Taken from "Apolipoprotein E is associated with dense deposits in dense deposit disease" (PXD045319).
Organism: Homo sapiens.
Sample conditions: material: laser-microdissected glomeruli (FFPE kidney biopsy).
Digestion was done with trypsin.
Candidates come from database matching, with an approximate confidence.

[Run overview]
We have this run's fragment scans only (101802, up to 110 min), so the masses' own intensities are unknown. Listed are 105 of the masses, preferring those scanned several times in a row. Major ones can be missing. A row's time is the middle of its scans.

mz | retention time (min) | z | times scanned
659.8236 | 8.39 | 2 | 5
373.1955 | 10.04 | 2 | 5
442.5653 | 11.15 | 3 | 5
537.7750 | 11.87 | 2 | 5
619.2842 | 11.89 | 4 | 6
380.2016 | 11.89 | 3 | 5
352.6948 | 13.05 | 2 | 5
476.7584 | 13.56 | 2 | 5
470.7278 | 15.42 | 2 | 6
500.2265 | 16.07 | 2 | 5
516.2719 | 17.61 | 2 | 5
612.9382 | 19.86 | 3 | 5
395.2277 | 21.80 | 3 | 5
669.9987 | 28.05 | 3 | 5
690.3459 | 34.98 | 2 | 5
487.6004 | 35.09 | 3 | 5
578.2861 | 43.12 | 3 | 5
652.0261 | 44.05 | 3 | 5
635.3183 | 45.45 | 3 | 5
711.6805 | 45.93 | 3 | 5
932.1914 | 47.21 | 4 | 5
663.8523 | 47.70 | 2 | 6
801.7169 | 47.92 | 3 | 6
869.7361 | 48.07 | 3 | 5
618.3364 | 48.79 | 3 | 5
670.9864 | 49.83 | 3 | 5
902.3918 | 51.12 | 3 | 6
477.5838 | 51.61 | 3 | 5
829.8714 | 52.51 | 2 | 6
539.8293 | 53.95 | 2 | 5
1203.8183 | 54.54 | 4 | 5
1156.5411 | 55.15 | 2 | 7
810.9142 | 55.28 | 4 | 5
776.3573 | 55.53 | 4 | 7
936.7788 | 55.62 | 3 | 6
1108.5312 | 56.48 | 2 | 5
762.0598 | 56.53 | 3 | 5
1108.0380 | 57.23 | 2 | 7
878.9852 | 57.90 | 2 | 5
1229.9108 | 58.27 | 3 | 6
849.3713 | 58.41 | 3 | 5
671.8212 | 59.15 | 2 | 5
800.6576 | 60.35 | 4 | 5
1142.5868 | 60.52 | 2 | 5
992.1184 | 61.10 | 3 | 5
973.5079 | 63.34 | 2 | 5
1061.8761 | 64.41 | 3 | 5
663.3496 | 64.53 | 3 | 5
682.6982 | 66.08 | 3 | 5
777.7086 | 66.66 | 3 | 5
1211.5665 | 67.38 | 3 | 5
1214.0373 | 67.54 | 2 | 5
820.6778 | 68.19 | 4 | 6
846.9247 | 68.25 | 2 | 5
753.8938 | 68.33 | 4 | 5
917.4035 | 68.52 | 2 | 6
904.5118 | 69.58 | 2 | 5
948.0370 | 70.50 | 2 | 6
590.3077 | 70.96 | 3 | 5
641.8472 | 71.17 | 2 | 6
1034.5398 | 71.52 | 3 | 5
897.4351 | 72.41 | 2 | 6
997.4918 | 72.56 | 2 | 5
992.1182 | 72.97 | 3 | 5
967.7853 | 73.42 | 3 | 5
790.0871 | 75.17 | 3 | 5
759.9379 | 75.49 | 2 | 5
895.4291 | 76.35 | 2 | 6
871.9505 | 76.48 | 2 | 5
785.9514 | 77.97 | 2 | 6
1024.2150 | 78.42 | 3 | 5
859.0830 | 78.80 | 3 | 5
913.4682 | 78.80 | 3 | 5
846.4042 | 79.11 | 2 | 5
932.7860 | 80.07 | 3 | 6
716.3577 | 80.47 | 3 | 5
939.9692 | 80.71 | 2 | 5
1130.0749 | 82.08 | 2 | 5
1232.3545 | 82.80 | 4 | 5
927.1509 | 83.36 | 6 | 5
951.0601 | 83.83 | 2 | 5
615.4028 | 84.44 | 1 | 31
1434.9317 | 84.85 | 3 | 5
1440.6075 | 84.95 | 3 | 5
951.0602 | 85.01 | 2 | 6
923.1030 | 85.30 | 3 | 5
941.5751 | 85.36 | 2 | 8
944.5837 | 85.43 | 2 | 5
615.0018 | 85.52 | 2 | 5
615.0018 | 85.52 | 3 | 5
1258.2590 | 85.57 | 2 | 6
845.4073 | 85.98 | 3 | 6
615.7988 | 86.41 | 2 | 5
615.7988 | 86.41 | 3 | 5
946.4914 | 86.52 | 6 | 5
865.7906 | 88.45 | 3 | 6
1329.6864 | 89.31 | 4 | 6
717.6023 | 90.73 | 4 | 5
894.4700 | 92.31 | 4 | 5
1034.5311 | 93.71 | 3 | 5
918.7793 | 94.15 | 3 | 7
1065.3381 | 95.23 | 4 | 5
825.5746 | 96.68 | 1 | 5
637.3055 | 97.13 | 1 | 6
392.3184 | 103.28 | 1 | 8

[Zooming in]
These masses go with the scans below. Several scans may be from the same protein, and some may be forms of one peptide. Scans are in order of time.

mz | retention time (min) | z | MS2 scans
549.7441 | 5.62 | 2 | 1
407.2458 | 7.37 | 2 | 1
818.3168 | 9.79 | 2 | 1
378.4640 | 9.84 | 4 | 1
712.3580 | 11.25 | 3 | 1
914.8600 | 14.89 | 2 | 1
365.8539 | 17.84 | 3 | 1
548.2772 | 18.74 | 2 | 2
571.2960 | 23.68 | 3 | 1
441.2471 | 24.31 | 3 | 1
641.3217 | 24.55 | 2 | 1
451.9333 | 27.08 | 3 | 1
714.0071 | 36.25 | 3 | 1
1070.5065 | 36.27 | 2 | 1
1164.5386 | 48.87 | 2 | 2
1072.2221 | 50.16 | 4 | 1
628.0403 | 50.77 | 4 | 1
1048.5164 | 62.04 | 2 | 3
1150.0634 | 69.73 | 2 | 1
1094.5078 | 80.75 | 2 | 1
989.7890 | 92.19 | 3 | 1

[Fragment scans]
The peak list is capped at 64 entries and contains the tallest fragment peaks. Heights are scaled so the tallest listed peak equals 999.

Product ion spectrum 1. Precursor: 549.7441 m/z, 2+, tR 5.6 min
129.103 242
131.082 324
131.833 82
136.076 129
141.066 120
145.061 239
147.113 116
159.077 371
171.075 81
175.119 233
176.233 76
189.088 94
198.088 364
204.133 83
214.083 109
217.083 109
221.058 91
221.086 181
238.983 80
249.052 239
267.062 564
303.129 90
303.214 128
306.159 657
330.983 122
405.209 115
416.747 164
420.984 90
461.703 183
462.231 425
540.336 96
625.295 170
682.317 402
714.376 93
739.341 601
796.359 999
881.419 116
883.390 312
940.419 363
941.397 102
Peak identities: y1-H2O+ 129.103, a2+ 131.082, immonium Y 136.076, b2-H2O+ 141.066, SG internal 145.061, y1+ 147.113, b2+ 159.077, b3-H2O+ 198.088, y2+ 204.133, b4+ 303.129, y5+ 405.209, y12-H2O++ 461.703, y6+ 462.231, y7+ 625.295, y8+ 682.317, y9+ 739.341, y10+ 796.359, y11+ 883.390, y12+ 940.419
Proposed sequence: ASGSGGGYGGGSGK
Confidence in the match: firm
Source protein: Keratin, type I cytoskeletal 9 (KRT9, P35527) (or a close relative), a common contaminant

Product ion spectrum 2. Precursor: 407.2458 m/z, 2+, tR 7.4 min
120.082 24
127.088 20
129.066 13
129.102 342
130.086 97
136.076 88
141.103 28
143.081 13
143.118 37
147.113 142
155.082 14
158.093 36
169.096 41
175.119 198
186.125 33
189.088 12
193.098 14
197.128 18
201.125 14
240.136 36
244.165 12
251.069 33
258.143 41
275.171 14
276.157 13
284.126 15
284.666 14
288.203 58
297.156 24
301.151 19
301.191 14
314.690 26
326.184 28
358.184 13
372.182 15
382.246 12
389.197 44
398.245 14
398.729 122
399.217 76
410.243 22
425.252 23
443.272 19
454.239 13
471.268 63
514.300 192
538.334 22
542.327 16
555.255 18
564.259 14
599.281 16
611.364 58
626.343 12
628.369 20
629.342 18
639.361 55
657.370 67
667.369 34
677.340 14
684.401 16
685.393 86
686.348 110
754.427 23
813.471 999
Peak identities: y1-H2O+ 129.102, y1-NH3+ 130.086, y1+ 147.113, b2-NH3+ 169.096, b2+ 186.125, y2+ 276.157, y6++ 314.690, p-H2O++ 398.245, p-NH3++ 398.729, b5+ 425.252, b6+ 538.334, y6+ 628.369, y7+ 685.393
Proposed sequence: KGPAAIQ[Deamidated]K
Confidence in the match: firm
Source protein: Keratin, type I cytoskeletal 9 (KRT9, P35527) (or a close relative), a common contaminant

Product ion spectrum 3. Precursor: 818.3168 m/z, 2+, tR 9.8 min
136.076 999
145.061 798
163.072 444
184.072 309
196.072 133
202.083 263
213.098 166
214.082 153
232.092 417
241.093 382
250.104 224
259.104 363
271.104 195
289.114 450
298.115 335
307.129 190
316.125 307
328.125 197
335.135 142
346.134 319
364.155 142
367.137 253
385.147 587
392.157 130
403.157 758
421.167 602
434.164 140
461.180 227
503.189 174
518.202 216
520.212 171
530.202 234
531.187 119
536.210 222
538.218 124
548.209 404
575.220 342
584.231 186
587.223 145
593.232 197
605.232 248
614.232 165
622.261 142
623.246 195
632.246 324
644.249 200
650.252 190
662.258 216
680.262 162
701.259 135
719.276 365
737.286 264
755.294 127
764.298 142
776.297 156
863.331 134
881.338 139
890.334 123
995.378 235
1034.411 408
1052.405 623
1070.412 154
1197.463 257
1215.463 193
Peak identities: immonium Y 136.076, y2-H2O+ 145.061, y2+ 163.072, b3-H2O+ 184.072, b3+ 202.083, y3-H2O+ 232.092, b4-H2O+ 241.093, y3+ 250.104, b4+ 259.104, y4-H2O+ 289.114, b5-H2O+ 298.115, y4+ 307.129, b5+ 316.125, YGGG internal 335.135, y5-H2O+ 346.134, b6-H2O+ 385.147, b6+ 403.157, y6+ 421.167, b7-H2O+ 548.209, y7+ 584.231, b8-H2O+ 605.232, b8+ 623.246, b9-H2O+ 662.258, b9+ 680.262, b10-H2O+ 719.276, b10+ 737.286, y10+ 755.294, b11-H2O+ 776.297, b12-H2O+ 863.331, b12+ 881.338, b14+ 995.378, b15+ 1052.405, y15+ 1070.412, b16-H2O+ 1197.463, b16+ 1215.463
Proposed sequence: GGSGGSYGGGGSGGGYGGGSGS
Confidence in the match: firm
Source protein: Keratin, type I cytoskeletal 9 (KRT9, P35527) (or a close relative), a common contaminant

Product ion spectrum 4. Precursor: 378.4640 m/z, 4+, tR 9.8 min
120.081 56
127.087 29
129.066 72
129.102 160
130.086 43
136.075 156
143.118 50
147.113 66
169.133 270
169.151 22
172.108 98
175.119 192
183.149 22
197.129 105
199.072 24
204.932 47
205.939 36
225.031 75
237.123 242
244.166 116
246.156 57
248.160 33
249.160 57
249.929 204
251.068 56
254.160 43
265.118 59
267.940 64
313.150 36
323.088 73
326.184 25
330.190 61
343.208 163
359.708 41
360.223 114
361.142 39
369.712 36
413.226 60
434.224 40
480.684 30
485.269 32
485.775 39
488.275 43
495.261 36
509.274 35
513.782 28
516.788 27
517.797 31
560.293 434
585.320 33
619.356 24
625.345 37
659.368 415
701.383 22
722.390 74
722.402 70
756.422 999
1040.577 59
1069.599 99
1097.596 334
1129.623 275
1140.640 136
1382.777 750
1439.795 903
Peak identities: b2+ 129.066, y3++ 172.108, y1+ 175.119, y2+ 246.156, y3-NH3+ 326.184, y3+ 343.208, y10++ 488.275, y11++ 516.788, y7+ 625.345, y8+ 722.390, b11+ 1040.577, a12+ 1069.599, b12+ 1097.596, y12+ 1129.623, y14+ 1382.777, y15+ 1439.795
Proposed sequence: AGPRPGPRPPGGAPAR
Confidence in the match: firm
Source protein: Membrane-associated guanylate kinase, WW and PDZ domain-containing protein 2 (MAGI2, Q86UL8)

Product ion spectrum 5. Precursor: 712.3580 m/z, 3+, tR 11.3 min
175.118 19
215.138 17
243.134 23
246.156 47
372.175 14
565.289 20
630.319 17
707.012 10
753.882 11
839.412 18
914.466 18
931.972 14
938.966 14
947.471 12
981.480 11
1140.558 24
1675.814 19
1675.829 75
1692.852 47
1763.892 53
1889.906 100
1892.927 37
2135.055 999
Peak identities: y1+ 175.118, a2+ 215.138, b2+ 243.134, y2+ 246.156, b3+ 372.175, y6+ 630.319, y17-NH3+ 1675.829, y17+ 1692.852, y18+ 1763.892, b19+ 1889.906, y19+ 1892.927, p+ 2135.055
Proposed sequence: LEEAPGGQGRPEAGRPASEAR
Confidence in the match: good
Source protein: Membrane-associated guanylate kinase, WW and PDZ domain-containing protein 2 (MAGI2, Q86UL8)

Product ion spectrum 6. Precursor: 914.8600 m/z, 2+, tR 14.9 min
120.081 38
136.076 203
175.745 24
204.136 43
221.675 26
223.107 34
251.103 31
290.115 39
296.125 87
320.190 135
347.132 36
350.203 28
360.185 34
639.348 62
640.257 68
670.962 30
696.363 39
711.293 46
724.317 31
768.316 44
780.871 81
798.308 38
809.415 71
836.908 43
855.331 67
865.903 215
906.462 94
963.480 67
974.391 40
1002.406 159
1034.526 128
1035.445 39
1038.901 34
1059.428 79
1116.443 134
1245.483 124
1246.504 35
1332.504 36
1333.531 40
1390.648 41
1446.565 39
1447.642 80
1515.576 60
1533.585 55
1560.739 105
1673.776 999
Peak identities: immonium F 120.081, immonium Y 136.076, y3+ 296.125, b10+ 711.293, b11+ 798.308, b12+ 855.331, y11+ 974.391, b13+ 1002.406, b14+ 1059.428, b15+ 1116.443, b16+ 1245.483, b17+ 1332.504, b19+ 1446.565, b20-H2O+ 1515.576, b20+ 1533.585
Proposed sequence: GGSGGSHGGGSGFGGESGGSYGG
Confidence in the match: good
Source protein: Keratin, type I cytoskeletal 9 (KRT9, P35527) (or a close relative), a common contaminant

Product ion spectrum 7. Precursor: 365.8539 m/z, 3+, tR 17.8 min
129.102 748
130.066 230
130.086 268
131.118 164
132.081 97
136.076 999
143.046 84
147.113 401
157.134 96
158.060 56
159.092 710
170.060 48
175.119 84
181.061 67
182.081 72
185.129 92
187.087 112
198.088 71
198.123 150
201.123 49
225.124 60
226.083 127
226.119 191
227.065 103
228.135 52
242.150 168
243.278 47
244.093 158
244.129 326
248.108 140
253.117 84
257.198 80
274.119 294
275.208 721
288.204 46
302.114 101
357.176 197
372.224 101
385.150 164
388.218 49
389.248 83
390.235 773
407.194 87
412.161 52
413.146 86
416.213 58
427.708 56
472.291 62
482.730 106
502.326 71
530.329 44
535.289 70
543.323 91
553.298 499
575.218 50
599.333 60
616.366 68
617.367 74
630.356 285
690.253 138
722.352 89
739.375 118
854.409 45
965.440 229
Peak identities: y1-H2O+ 129.102, y1-NH3+ 130.086, immonium Y 136.076, y1+ 147.113, immonium W 159.092, b2-NH3+ 225.124, b2+ 242.150, QD internal 244.093, DK internal 244.129, y2-H2O+ 257.198, DW-CO internal 274.119, y2+ 275.208, DW internal 302.114, b3+ 357.176, y3-H2O+ 372.224, y3+ 390.235, YDK internal 407.194, y6++ 427.708, y7-H2O++ 482.730, y4-H2O+ 535.289, y4+ 553.298, y5-NH3+ 722.352, y5+ 739.375, y6+ 854.409, y7-NH3+ 965.440
Proposed sequence: IQDWYDKK
Confidence in the match: firm
Source protein: Keratin, type I cytoskeletal 9 (KRT9, P35527) (or a close relative), a common contaminant

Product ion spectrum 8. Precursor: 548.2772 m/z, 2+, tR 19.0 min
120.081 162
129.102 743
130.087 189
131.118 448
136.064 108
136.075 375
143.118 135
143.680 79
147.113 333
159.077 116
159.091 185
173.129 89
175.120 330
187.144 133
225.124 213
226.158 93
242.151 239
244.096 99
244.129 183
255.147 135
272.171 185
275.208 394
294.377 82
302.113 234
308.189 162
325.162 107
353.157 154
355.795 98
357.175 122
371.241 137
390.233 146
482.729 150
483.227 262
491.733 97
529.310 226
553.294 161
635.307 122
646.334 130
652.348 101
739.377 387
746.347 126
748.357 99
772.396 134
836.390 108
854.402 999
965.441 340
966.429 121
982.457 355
The same neutral mass as scan 7, in a different charge state. Shared peaks include scan 7's b2+, b3+, y1+, y2+, y3+, y4+, y5+ and y6+.
Peak identities: y1-H2O+ 129.102, y1-NH3+ 130.087, immonium Y 136.075, y1+ 147.113, immonium W 159.091, b2-NH3+ 225.124, b2+ 242.151, DK internal 244.129, y2+ 275.208, DW internal 302.113, b3+ 357.175, y3+ 390.233, y7-H2O++ 482.729, y7-NH3++ 483.227, y7++ 491.733, y4+ 553.294, y5+ 739.377, y6-H2O+ 836.390, y6+ 854.402, y7-NH3+ 965.441, y7+ 982.457
Proposed sequence: IQDWYDKK
Confidence in the match: firm
Source protein: Keratin, type I cytoskeletal 9 (KRT9, P35527) (or a close relative), a common contaminant

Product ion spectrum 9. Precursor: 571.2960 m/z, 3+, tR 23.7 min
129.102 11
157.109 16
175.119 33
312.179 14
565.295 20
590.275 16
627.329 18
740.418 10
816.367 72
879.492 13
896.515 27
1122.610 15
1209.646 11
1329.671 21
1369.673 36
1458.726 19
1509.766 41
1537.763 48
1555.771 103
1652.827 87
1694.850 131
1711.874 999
Peak identities: y1-H2O+ 157.109, y1+ 175.119, p-H2O+++ 565.295, y5+ 590.275, b5+ 627.329, b6+ 740.418, y7+ 816.367, b7-NH3+ 879.492, b7+ 896.515, b9+ 1122.610, b10+ 1209.646, y11+ 1329.671, b11+ 1369.673, y12+ 1458.726, a13+ 1509.766, b13+ 1537.763, y13+ 1555.771, p+ 1711.874
Proposed sequence: RPEMLLRPESC[Carbamidomethyl]PAR
Confidence in the match: firm
Source protein: Agrin (AGRN, O00468)

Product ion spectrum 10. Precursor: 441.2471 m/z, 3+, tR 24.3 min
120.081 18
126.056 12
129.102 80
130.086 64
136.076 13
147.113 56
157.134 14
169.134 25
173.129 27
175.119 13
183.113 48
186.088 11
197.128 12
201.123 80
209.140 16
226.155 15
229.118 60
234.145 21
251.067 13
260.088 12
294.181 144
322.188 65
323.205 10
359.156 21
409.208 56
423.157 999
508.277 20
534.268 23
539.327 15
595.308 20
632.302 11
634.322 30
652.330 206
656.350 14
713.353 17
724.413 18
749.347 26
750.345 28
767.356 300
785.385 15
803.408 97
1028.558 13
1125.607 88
Peak identities: immonium F 120.081, a2+ 169.134, y1+ 175.119, b2+ 197.128, b3+ 294.181, y2+ 322.188, y4+ 534.268, y7+ 803.408, y9+ 1028.558, y10+ 1125.607
Proposed sequence: VPPPKPATPDFR
Confidence in the match: firm
Source protein: Myosin light chain kinase, smooth muscle (MYLK, Q15746)
Apparently also in the isolation window: LDGSVDFK, 2+, precursor 440.72. Ions: y1+ 147.113, b2+ 229.118, y3+ 409.208, y4+ 508.277, y5+ 595.308, y6+ 652.330, y7+ 767.356

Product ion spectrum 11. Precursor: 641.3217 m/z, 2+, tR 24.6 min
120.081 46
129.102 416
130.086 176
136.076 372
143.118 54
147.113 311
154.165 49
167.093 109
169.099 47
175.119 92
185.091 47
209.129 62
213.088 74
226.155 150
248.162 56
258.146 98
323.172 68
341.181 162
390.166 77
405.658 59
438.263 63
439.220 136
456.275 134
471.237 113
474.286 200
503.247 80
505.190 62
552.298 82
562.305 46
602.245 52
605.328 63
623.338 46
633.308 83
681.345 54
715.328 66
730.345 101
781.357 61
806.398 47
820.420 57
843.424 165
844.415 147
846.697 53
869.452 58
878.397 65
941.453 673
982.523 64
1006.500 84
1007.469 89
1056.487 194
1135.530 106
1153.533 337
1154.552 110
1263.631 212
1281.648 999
Peak identities: y1-H2O+ 129.102, y1-NH3+ 130.086, immonium Y 136.076, y1+ 147.113, PD-CO internal 185.091, b2-NH3+ 209.129, PD internal 213.088, b2+ 226.155, y2-H2O+ 258.146, b3-H2O+ 323.172, b3+ 341.181, PYE internal 390.166, y3+ 439.220, y7++ 471.237, PYEL internal 503.247, DPYE internal 505.190, y4+ 552.298, PDPYE internal 602.245, y5+ 681.345, PDPYEL internal 715.328, b6+ 730.345, b7+ 843.424, y6+ 844.415, y7+ 941.453, b8+ 1006.500, y8+ 1056.487, b9+ 1135.530, y9+ 1153.533
Proposed sequence: KPDPYELYEK
Confidence in the match: firm
Source protein: Membrane-associated guanylate kinase, WW and PDZ domain-containing protein 2 (MAGI2, Q86UL8)

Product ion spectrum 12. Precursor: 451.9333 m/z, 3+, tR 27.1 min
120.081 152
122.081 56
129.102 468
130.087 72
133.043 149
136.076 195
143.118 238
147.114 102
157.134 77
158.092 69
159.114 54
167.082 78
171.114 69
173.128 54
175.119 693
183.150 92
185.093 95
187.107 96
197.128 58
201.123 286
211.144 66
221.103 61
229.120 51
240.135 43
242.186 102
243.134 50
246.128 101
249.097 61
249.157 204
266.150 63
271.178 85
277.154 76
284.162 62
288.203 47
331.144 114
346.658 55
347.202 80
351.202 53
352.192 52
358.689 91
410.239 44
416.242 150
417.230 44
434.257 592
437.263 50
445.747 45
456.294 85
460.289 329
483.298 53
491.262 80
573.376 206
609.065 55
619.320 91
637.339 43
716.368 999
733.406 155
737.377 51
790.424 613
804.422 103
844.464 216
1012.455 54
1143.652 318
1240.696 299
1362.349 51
Peak identities: y1-NH3+ 158.092, y1+ 175.119, a2+ 183.150, b2+ 211.144, y5++ 246.128, PSV-H2O internal 266.150, PSV internal 284.162, y8++ 358.689, y5+ 491.262, y7+ 619.320, y8+ 716.368, y9+ 844.464, y12+ 1143.652, y13+ 1240.696
Proposed sequence: LPSVLKPGASAASR
Confidence in the match: firm
Source protein: Membrane-associated guanylate kinase, WW and PDZ domain-containing protein 2 (MAGI2, Q86UL8)
Apparently also in the isolation window: IGC[Carbamidomethyl]IITAR, 2+, precursor 452.26. Ions: b2+ 171.114, b3+ 331.144, y3+ 347.202, y4+ 460.289, y5+ 573.376, y6+ 733.406, y7+ 790.424

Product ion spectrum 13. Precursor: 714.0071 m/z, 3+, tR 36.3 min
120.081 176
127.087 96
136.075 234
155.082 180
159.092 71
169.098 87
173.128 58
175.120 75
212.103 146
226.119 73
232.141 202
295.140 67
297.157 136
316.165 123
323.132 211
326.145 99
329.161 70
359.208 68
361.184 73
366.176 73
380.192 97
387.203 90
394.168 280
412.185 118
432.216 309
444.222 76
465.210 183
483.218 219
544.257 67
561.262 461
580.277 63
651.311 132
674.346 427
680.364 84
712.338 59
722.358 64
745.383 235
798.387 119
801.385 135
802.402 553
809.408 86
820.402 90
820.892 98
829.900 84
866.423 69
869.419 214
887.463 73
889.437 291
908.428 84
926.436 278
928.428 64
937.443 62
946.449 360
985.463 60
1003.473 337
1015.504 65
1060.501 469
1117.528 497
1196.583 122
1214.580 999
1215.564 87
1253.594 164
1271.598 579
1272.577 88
Peak identities: immonium F 120.081, GP-CO internal 127.087, GP internal 155.082, AP internal 169.098, y1+ 175.120, GPG internal 212.103, PGA internal 226.119, y2+ 232.141, PGAA internal 297.157, PAF internal 316.165, b4-H2O+ 323.132, PGGGG internal 326.145, y6-NH3++ 329.161, y3+ 361.184, APAF internal 387.203, b5-H2O+ 394.168, b5+ 412.185, y4+ 432.216, PAFAG internal 444.222, b6-H2O+ 465.210, b6+ 483.218, y5+ 561.262, b7+ 580.277, b8+ 651.311, y6+ 674.346, y7+ 745.383, b9+ 798.387, y8+ 802.402, y19-H2O++ 820.402, y19-NH3++ 820.892, b10+ 869.419, y9+ 889.437, b11-H2O+ 908.428, b11+ 926.436, y10+ 946.449, y11-H2O+ 985.463, y11+ 1003.473, y12+ 1060.501, y13+ 1117.528, y14-H2O+ 1196.583, y14+ 1214.580, y15-H2O+ 1253.594, y15+ 1271.598
Proposed sequence: EGPGAAPAFAGPGGGGSGALEAEGR
Confidence in the match: firm
Source protein: Membrane-associated guanylate kinase, WW and PDZ domain-containing protein 2 (MAGI2, Q86UL8)

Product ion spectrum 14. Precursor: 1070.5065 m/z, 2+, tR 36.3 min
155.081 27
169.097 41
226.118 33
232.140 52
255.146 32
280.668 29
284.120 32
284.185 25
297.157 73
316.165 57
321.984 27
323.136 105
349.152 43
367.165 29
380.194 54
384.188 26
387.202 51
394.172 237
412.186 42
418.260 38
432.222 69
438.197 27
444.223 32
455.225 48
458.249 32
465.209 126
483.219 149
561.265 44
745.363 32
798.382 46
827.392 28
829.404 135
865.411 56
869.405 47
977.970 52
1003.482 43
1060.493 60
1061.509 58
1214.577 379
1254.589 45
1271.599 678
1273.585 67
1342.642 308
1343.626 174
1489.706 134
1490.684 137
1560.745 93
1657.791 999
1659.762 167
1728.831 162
Same neutral mass as scan 13, in a different charge state and at about the same time. Shared peaks include scan 13's b10+, y2+, y4+, y5+, y11+, y12+, y14+ and y15+.
Peak identities: GP internal 155.081, AP internal 169.097, PGA internal 226.118, y2+ 232.140, b3+ 284.120, PGAA internal 297.157, PAF internal 316.165, b4-H2O+ 323.136, a5+ 384.188, APAF internal 387.202, b5-H2O+ 394.172, b5+ 412.186, y4+ 432.222, PAFAG internal 444.223, a6+ 455.225, b6-H2O+ 465.209, b6+ 483.219, y5+ 561.265, y17++ 745.363, b9+ 798.382, y19++ 829.404, b10+ 869.405, y11+ 1003.482, y12+ 1060.493, p-H2O++ 1061.509, y14+ 1214.577, y15-NH3+ 1254.589, y15+ 1271.599, y16+ 1342.642, y17+ 1489.706, y18+ 1560.745, y19+ 1657.791, y20+ 1728.831
Proposed sequence: EGPGAAPAFAGPGGGGSGALEAEGR
Confidence in the match: firm
Source protein: Membrane-associated guanylate kinase, WW and PDZ domain-containing protein 2 (MAGI2, Q86UL8)

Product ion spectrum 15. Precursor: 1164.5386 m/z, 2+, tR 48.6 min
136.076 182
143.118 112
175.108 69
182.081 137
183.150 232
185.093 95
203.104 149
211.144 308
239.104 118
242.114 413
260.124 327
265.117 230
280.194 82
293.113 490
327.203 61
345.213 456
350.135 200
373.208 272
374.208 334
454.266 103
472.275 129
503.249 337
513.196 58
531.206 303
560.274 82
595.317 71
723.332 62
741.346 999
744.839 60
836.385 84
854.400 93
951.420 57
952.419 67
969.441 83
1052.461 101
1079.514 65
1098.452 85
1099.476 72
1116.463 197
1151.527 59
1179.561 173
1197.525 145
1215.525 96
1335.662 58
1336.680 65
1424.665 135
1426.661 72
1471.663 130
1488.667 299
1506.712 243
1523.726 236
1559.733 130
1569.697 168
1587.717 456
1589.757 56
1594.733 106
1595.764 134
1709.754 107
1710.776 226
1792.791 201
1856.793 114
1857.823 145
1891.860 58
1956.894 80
Peak identities: nothing assigned
Proposed sequence: unassigned

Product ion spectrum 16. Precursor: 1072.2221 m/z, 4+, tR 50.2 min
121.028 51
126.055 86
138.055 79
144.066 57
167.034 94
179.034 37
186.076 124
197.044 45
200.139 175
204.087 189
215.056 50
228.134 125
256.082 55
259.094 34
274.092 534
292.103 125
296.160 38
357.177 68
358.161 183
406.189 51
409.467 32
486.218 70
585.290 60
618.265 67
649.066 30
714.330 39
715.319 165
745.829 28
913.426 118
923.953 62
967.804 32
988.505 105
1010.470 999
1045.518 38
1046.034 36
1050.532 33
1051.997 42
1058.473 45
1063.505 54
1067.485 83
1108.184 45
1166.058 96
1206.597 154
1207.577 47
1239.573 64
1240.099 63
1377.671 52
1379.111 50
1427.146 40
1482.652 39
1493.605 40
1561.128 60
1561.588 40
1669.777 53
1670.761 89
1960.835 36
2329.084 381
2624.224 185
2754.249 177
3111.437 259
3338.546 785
Peak identities: HexNAc fragment 138.055, HexNAc fragment 144.066, HexNAc-H2O 186.076, a2+ 200.139, HexNAc 204.087, b2+ 228.134, EE internal 259.094, NeuAc-H2O 274.092, NeuAc 292.103, PPT internal 296.160, b3+ 357.177, y6++ 358.161, y3+ 406.189, b4+ 486.218, b5+ 585.290, y5+ 618.265, b6+ 714.330, y6+ 715.319, y8+ 913.426, y17++ 923.953, y9+ 1010.470, y19++ 1045.518, b18-NH3++ 1058.473, y11+ 1206.597, y22++ 1239.573, y25++ 1427.146, Y0++ 1669.777, b20+ 2329.084, b23+ 2624.224, y24+ 2754.249, y27+ 3111.437, Y0+ 3338.546
Proposed sequence: NLEEVEFC[Carbamidomethyl]VEDKPGTHFTPVPPTPPDAC[Carbamidomethyl]R with O-linked sugar of composition HexNAc1Hex1NeuAc2 (+947.323 Da) (unlocalised)
Confidence in the match: good
Source protein: Agrin (AGRN, O00468)

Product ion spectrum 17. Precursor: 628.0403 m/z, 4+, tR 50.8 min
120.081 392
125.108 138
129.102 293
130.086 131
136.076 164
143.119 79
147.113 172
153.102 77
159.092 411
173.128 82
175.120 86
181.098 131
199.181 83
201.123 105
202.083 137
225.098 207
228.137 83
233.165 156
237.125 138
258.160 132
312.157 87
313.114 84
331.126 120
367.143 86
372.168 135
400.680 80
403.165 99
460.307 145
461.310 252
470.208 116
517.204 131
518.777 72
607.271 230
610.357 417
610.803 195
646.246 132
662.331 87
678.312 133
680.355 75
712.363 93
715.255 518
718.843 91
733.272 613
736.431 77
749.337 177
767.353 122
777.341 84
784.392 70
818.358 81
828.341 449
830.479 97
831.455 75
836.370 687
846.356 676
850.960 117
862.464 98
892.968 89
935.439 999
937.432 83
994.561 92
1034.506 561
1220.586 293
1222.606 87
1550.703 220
Peak identities: nothing assigned
Proposed sequence: no peptide assigned

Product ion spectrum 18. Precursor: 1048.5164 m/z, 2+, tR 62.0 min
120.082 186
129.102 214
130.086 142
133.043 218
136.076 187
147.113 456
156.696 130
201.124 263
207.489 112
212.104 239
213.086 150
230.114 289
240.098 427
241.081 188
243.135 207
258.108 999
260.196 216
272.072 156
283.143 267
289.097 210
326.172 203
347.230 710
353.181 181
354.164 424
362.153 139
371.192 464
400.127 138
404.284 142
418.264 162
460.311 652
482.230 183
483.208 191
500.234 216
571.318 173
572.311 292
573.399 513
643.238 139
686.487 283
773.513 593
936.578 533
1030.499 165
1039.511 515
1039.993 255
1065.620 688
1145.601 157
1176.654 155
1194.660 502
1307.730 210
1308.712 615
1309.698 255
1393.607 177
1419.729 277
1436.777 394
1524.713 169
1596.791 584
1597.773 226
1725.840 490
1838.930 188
Peak identities: y1-H2O+ 129.102, y1-NH3+ 130.086, immonium C(cam) 133.043, immonium Y 136.076, y1+ 147.113, SL internal 201.124, a2+ 230.114, b2-H2O+ 240.098, b2-NH3+ 241.081, EI internal 243.135, b2+ 258.108, y2+ 260.196, C[Carbamidomethyl]Q internal 289.097, y3+ 347.230, b3-H2O+ 353.181, b3-NH3+ 354.164, b3+ 371.192, y4+ 460.311, b4-H2O+ 482.230, b4-NH3+ 483.208, b4+ 500.234, y5+ 573.399, b5-NH3+ 643.238, y6+ 686.487, y7+ 773.513, y8+ 936.578, p-H2O++ 1039.511, p-NH3++ 1039.993, y9+ 1065.620, y10-H2O+ 1176.654, y10+ 1194.660, y11+ 1308.712, y12-NH3+ 1419.729, y12+ 1436.777, y13+ 1596.791, y14+ 1725.840, y15+ 1838.930
Proposed sequence: QEIEC[Carbamidomethyl]QNQ[Deamidated]EYSLLLSIK
Confidence in the match: fair
Other possibilities: QEIEC[Carbamidomethyl]QN[Deamidated]QEYSLLLSIK (speculative)
The doubt is over which residue is modified.
Source protein: Keratin, type I cytoskeletal 9 (KRT9, P35527) (or a close relative), a common contaminant

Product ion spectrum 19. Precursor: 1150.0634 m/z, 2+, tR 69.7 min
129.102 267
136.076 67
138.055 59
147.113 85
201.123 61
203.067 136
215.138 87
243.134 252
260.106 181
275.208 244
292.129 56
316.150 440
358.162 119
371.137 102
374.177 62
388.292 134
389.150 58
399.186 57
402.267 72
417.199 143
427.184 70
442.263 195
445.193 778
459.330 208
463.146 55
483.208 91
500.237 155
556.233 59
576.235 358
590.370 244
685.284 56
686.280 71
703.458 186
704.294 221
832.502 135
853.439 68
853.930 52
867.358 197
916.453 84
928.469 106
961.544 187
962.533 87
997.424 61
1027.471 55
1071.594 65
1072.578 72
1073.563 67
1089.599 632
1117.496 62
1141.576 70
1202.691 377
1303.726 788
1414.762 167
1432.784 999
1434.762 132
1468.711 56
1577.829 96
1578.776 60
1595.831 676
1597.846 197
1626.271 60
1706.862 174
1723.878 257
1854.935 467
Peak identities: y1-H2O+ 129.102, immonium Y 136.076, y1+ 147.113, b2+ 203.067, TL internal 215.138, LE internal 243.134, MQ internal 260.106, y2+ 275.208, QY internal 292.129, b3+ 316.150, DLE internal 358.162, EMQ-H2O internal 371.137, LEM internal 374.177, y3+ 388.292, EMQ internal 389.150, a4+ 417.199, b4-H2O+ 427.184, b4+ 445.193, y4+ 459.330, LQEE internal 500.237, b5+ 576.235, y5+ 590.370, b6-H2O+ 686.280, y6+ 703.458, b6+ 704.294, y7+ 832.502, y14-H2O++ 853.439, y14-NH3++ 853.930, b7+ 867.358, y8+ 961.544, y9-H2O+ 1071.594, y9-NH3+ 1072.578, y9+ 1089.599, y10+ 1202.691, y11+ 1303.726, y12-H2O+ 1414.762, y12+ 1432.784, y13-H2O+ 1577.829, y13+ 1595.831, y14-NH3+ 1706.862, y14+ 1723.878, y15+ 1854.935
Proposed sequence: SDLEMQYETLQEELMALKK
Confidence in the match: firm
Source protein: Keratin, type I cytoskeletal 9 (KRT9, P35527) (or a close relative), a common contaminant

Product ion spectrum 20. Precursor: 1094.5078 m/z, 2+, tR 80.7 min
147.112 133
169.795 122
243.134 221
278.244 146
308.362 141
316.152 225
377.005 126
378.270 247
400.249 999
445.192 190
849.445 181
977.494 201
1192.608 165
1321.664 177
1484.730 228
Against scan 19, this peptide measures about 111.11 Da lighter. Shared peaks include scan 19's b3+, b4+ and y1+. Moved by the same mass: scan 19's y11+ to 1192.608 (y10+ here), y12+ to 1321.664 (y11+ here), y13+ to 1484.730 (y12+ here).
Peak identities: y1+ 147.112, b3+ 316.152, b4+ 445.192, y7+ 849.445, y10+ 1192.608, y11+ 1321.664, y12+ 1484.730
Proposed sequence: SDLEMQYETLQ[Deamidated]EELM[Oxidation]ALK
Confidence in the match: fair
Source protein: Keratin, type I cytoskeletal 9 (KRT9, P35527) (or a close relative), a common contaminant, if the peptide is right

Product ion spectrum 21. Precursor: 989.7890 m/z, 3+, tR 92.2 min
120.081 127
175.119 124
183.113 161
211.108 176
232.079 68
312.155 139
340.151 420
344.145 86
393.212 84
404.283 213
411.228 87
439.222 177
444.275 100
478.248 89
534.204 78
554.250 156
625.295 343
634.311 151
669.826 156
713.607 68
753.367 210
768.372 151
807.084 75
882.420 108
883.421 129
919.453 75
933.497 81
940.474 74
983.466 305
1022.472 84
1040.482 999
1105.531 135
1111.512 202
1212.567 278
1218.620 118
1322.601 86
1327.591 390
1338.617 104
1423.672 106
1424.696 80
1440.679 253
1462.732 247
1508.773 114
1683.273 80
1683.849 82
Peak identities: immonium F 120.081, y1+ 175.119, a2+ 183.113, b2+ 211.108, a3+ 312.155, b3+ 340.151, EVD internal 344.145, b4+ 439.222, y4+ 478.248, C[Carbamidomethyl]MLE internal 534.204, b5+ 554.250, b6+ 625.295, y6+ 753.367, y14-H2O++ 768.372, y7+ 882.420, y8+ 983.466, y9-H2O+ 1022.472, y9+ 1040.482, y10+ 1111.512, y11+ 1212.567, y12+ 1327.591, y13-NH3+ 1423.672, y13+ 1440.679
Proposed sequence: [Gln->pyro-Glu]-QVEVDAQQC[Carbamidomethyl]MLEILDTAGTEQFTAMR
Confidence in the match: firm
Source protein: Ras-related protein Rap-1b (RAP1B, P61224) (or a close relative)

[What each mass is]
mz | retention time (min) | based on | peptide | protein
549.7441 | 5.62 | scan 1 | ASGSGGGYGGGSGK | KRT9 (or a close relative), a contaminant
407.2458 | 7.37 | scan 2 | KGPAAIQ[Deamidated]K | KRT9 (or a close relative), a contaminant
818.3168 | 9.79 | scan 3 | GGSGGSYGGGGSGGGYGGGSGS | KRT9 (or a close relative), a contaminant
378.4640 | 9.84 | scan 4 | AGPRPGPRPPGGAPAR | MAGI2
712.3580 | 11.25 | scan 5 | LEEAPGGQGRPEAGRPASEAR | MAGI2
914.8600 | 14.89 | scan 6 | GGSGGSHGGGSGFGGESGGSYGG | KRT9 (or a close relative), a contaminant
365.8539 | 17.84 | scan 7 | IQDWYDKK | KRT9 (or a close relative), a contaminant
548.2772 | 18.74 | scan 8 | IQDWYDKK | KRT9 (or a close relative), a contaminant
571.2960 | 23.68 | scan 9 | RPEMLLRPESC[Carbamidomethyl]PAR | AGRN
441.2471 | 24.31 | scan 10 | VPPPKPATPDFR | MYLK
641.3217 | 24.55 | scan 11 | KPDPYELYEK | MAGI2
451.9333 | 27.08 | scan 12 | LPSVLKPGASAASR | MAGI2
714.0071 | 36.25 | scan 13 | EGPGAAPAFAGPGGGGSGALEAEGR | MAGI2
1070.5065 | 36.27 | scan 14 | EGPGAAPAFAGPGGGGSGALEAEGR | MAGI2
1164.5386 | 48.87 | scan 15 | not assigned | -
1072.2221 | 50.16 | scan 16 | NLEEVEFC[Carbamidomethyl]VEDKPGTHFTPVPPTPPDAC[Carbamidomethyl]R with O-linked sugar of composition HexNAc1Hex1NeuAc2 (+947.323 Da) (unlocalised) | AGRN
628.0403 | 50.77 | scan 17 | not assigned | -
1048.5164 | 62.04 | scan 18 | QEIEC[Carbamidomethyl]QNQ[Deamidated]EYSLLLSIK (site uncertain) | KRT9 (or a close relative), a contaminant
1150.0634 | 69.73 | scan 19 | SDLEMQYETLQEELMALKK | KRT9 (or a close relative), a contaminant
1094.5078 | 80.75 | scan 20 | SDLEMQYETLQ[Deamidated]EELM[Oxidation]ALK (uncertain) | KRT9 (or a close relative), a contaminant, if the peptide is right
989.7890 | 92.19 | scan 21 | [Gln->pyro-Glu]-QVEVDAQQC[Carbamidomethyl]MLEILDTAGTEQFTAMR | RAP1B (or a close relative)

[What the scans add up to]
- Scans 1, 2, 3, 6, 7, 8, 18 and 19: 7 peptides of Keratin, type I cytoskeletal 9 (KRT9, P35527), a common contaminant. These scans cover residues 185-199, 272-290, 428-444, 491-512, 580-602 and 606-619 of its 623 residues. Scan 20 may belong here too.
- Scans 4, 5, 11, 12, 13 and 14: 5 peptides of Membrane-associated guanylate kinase, WW and PDZ domain-containing protein 2 (MAGI2, Q86UL8). These scans cover residues 739-748, 1328-1348, 1381-1405, 1410-1425 and 1442-1455 of its 1455 residues.
- Scans 9 and 16: 2 peptides of Agrin (AGRN, O00468). These scans cover residues 145-173 and 339-352 of its 2068 residues.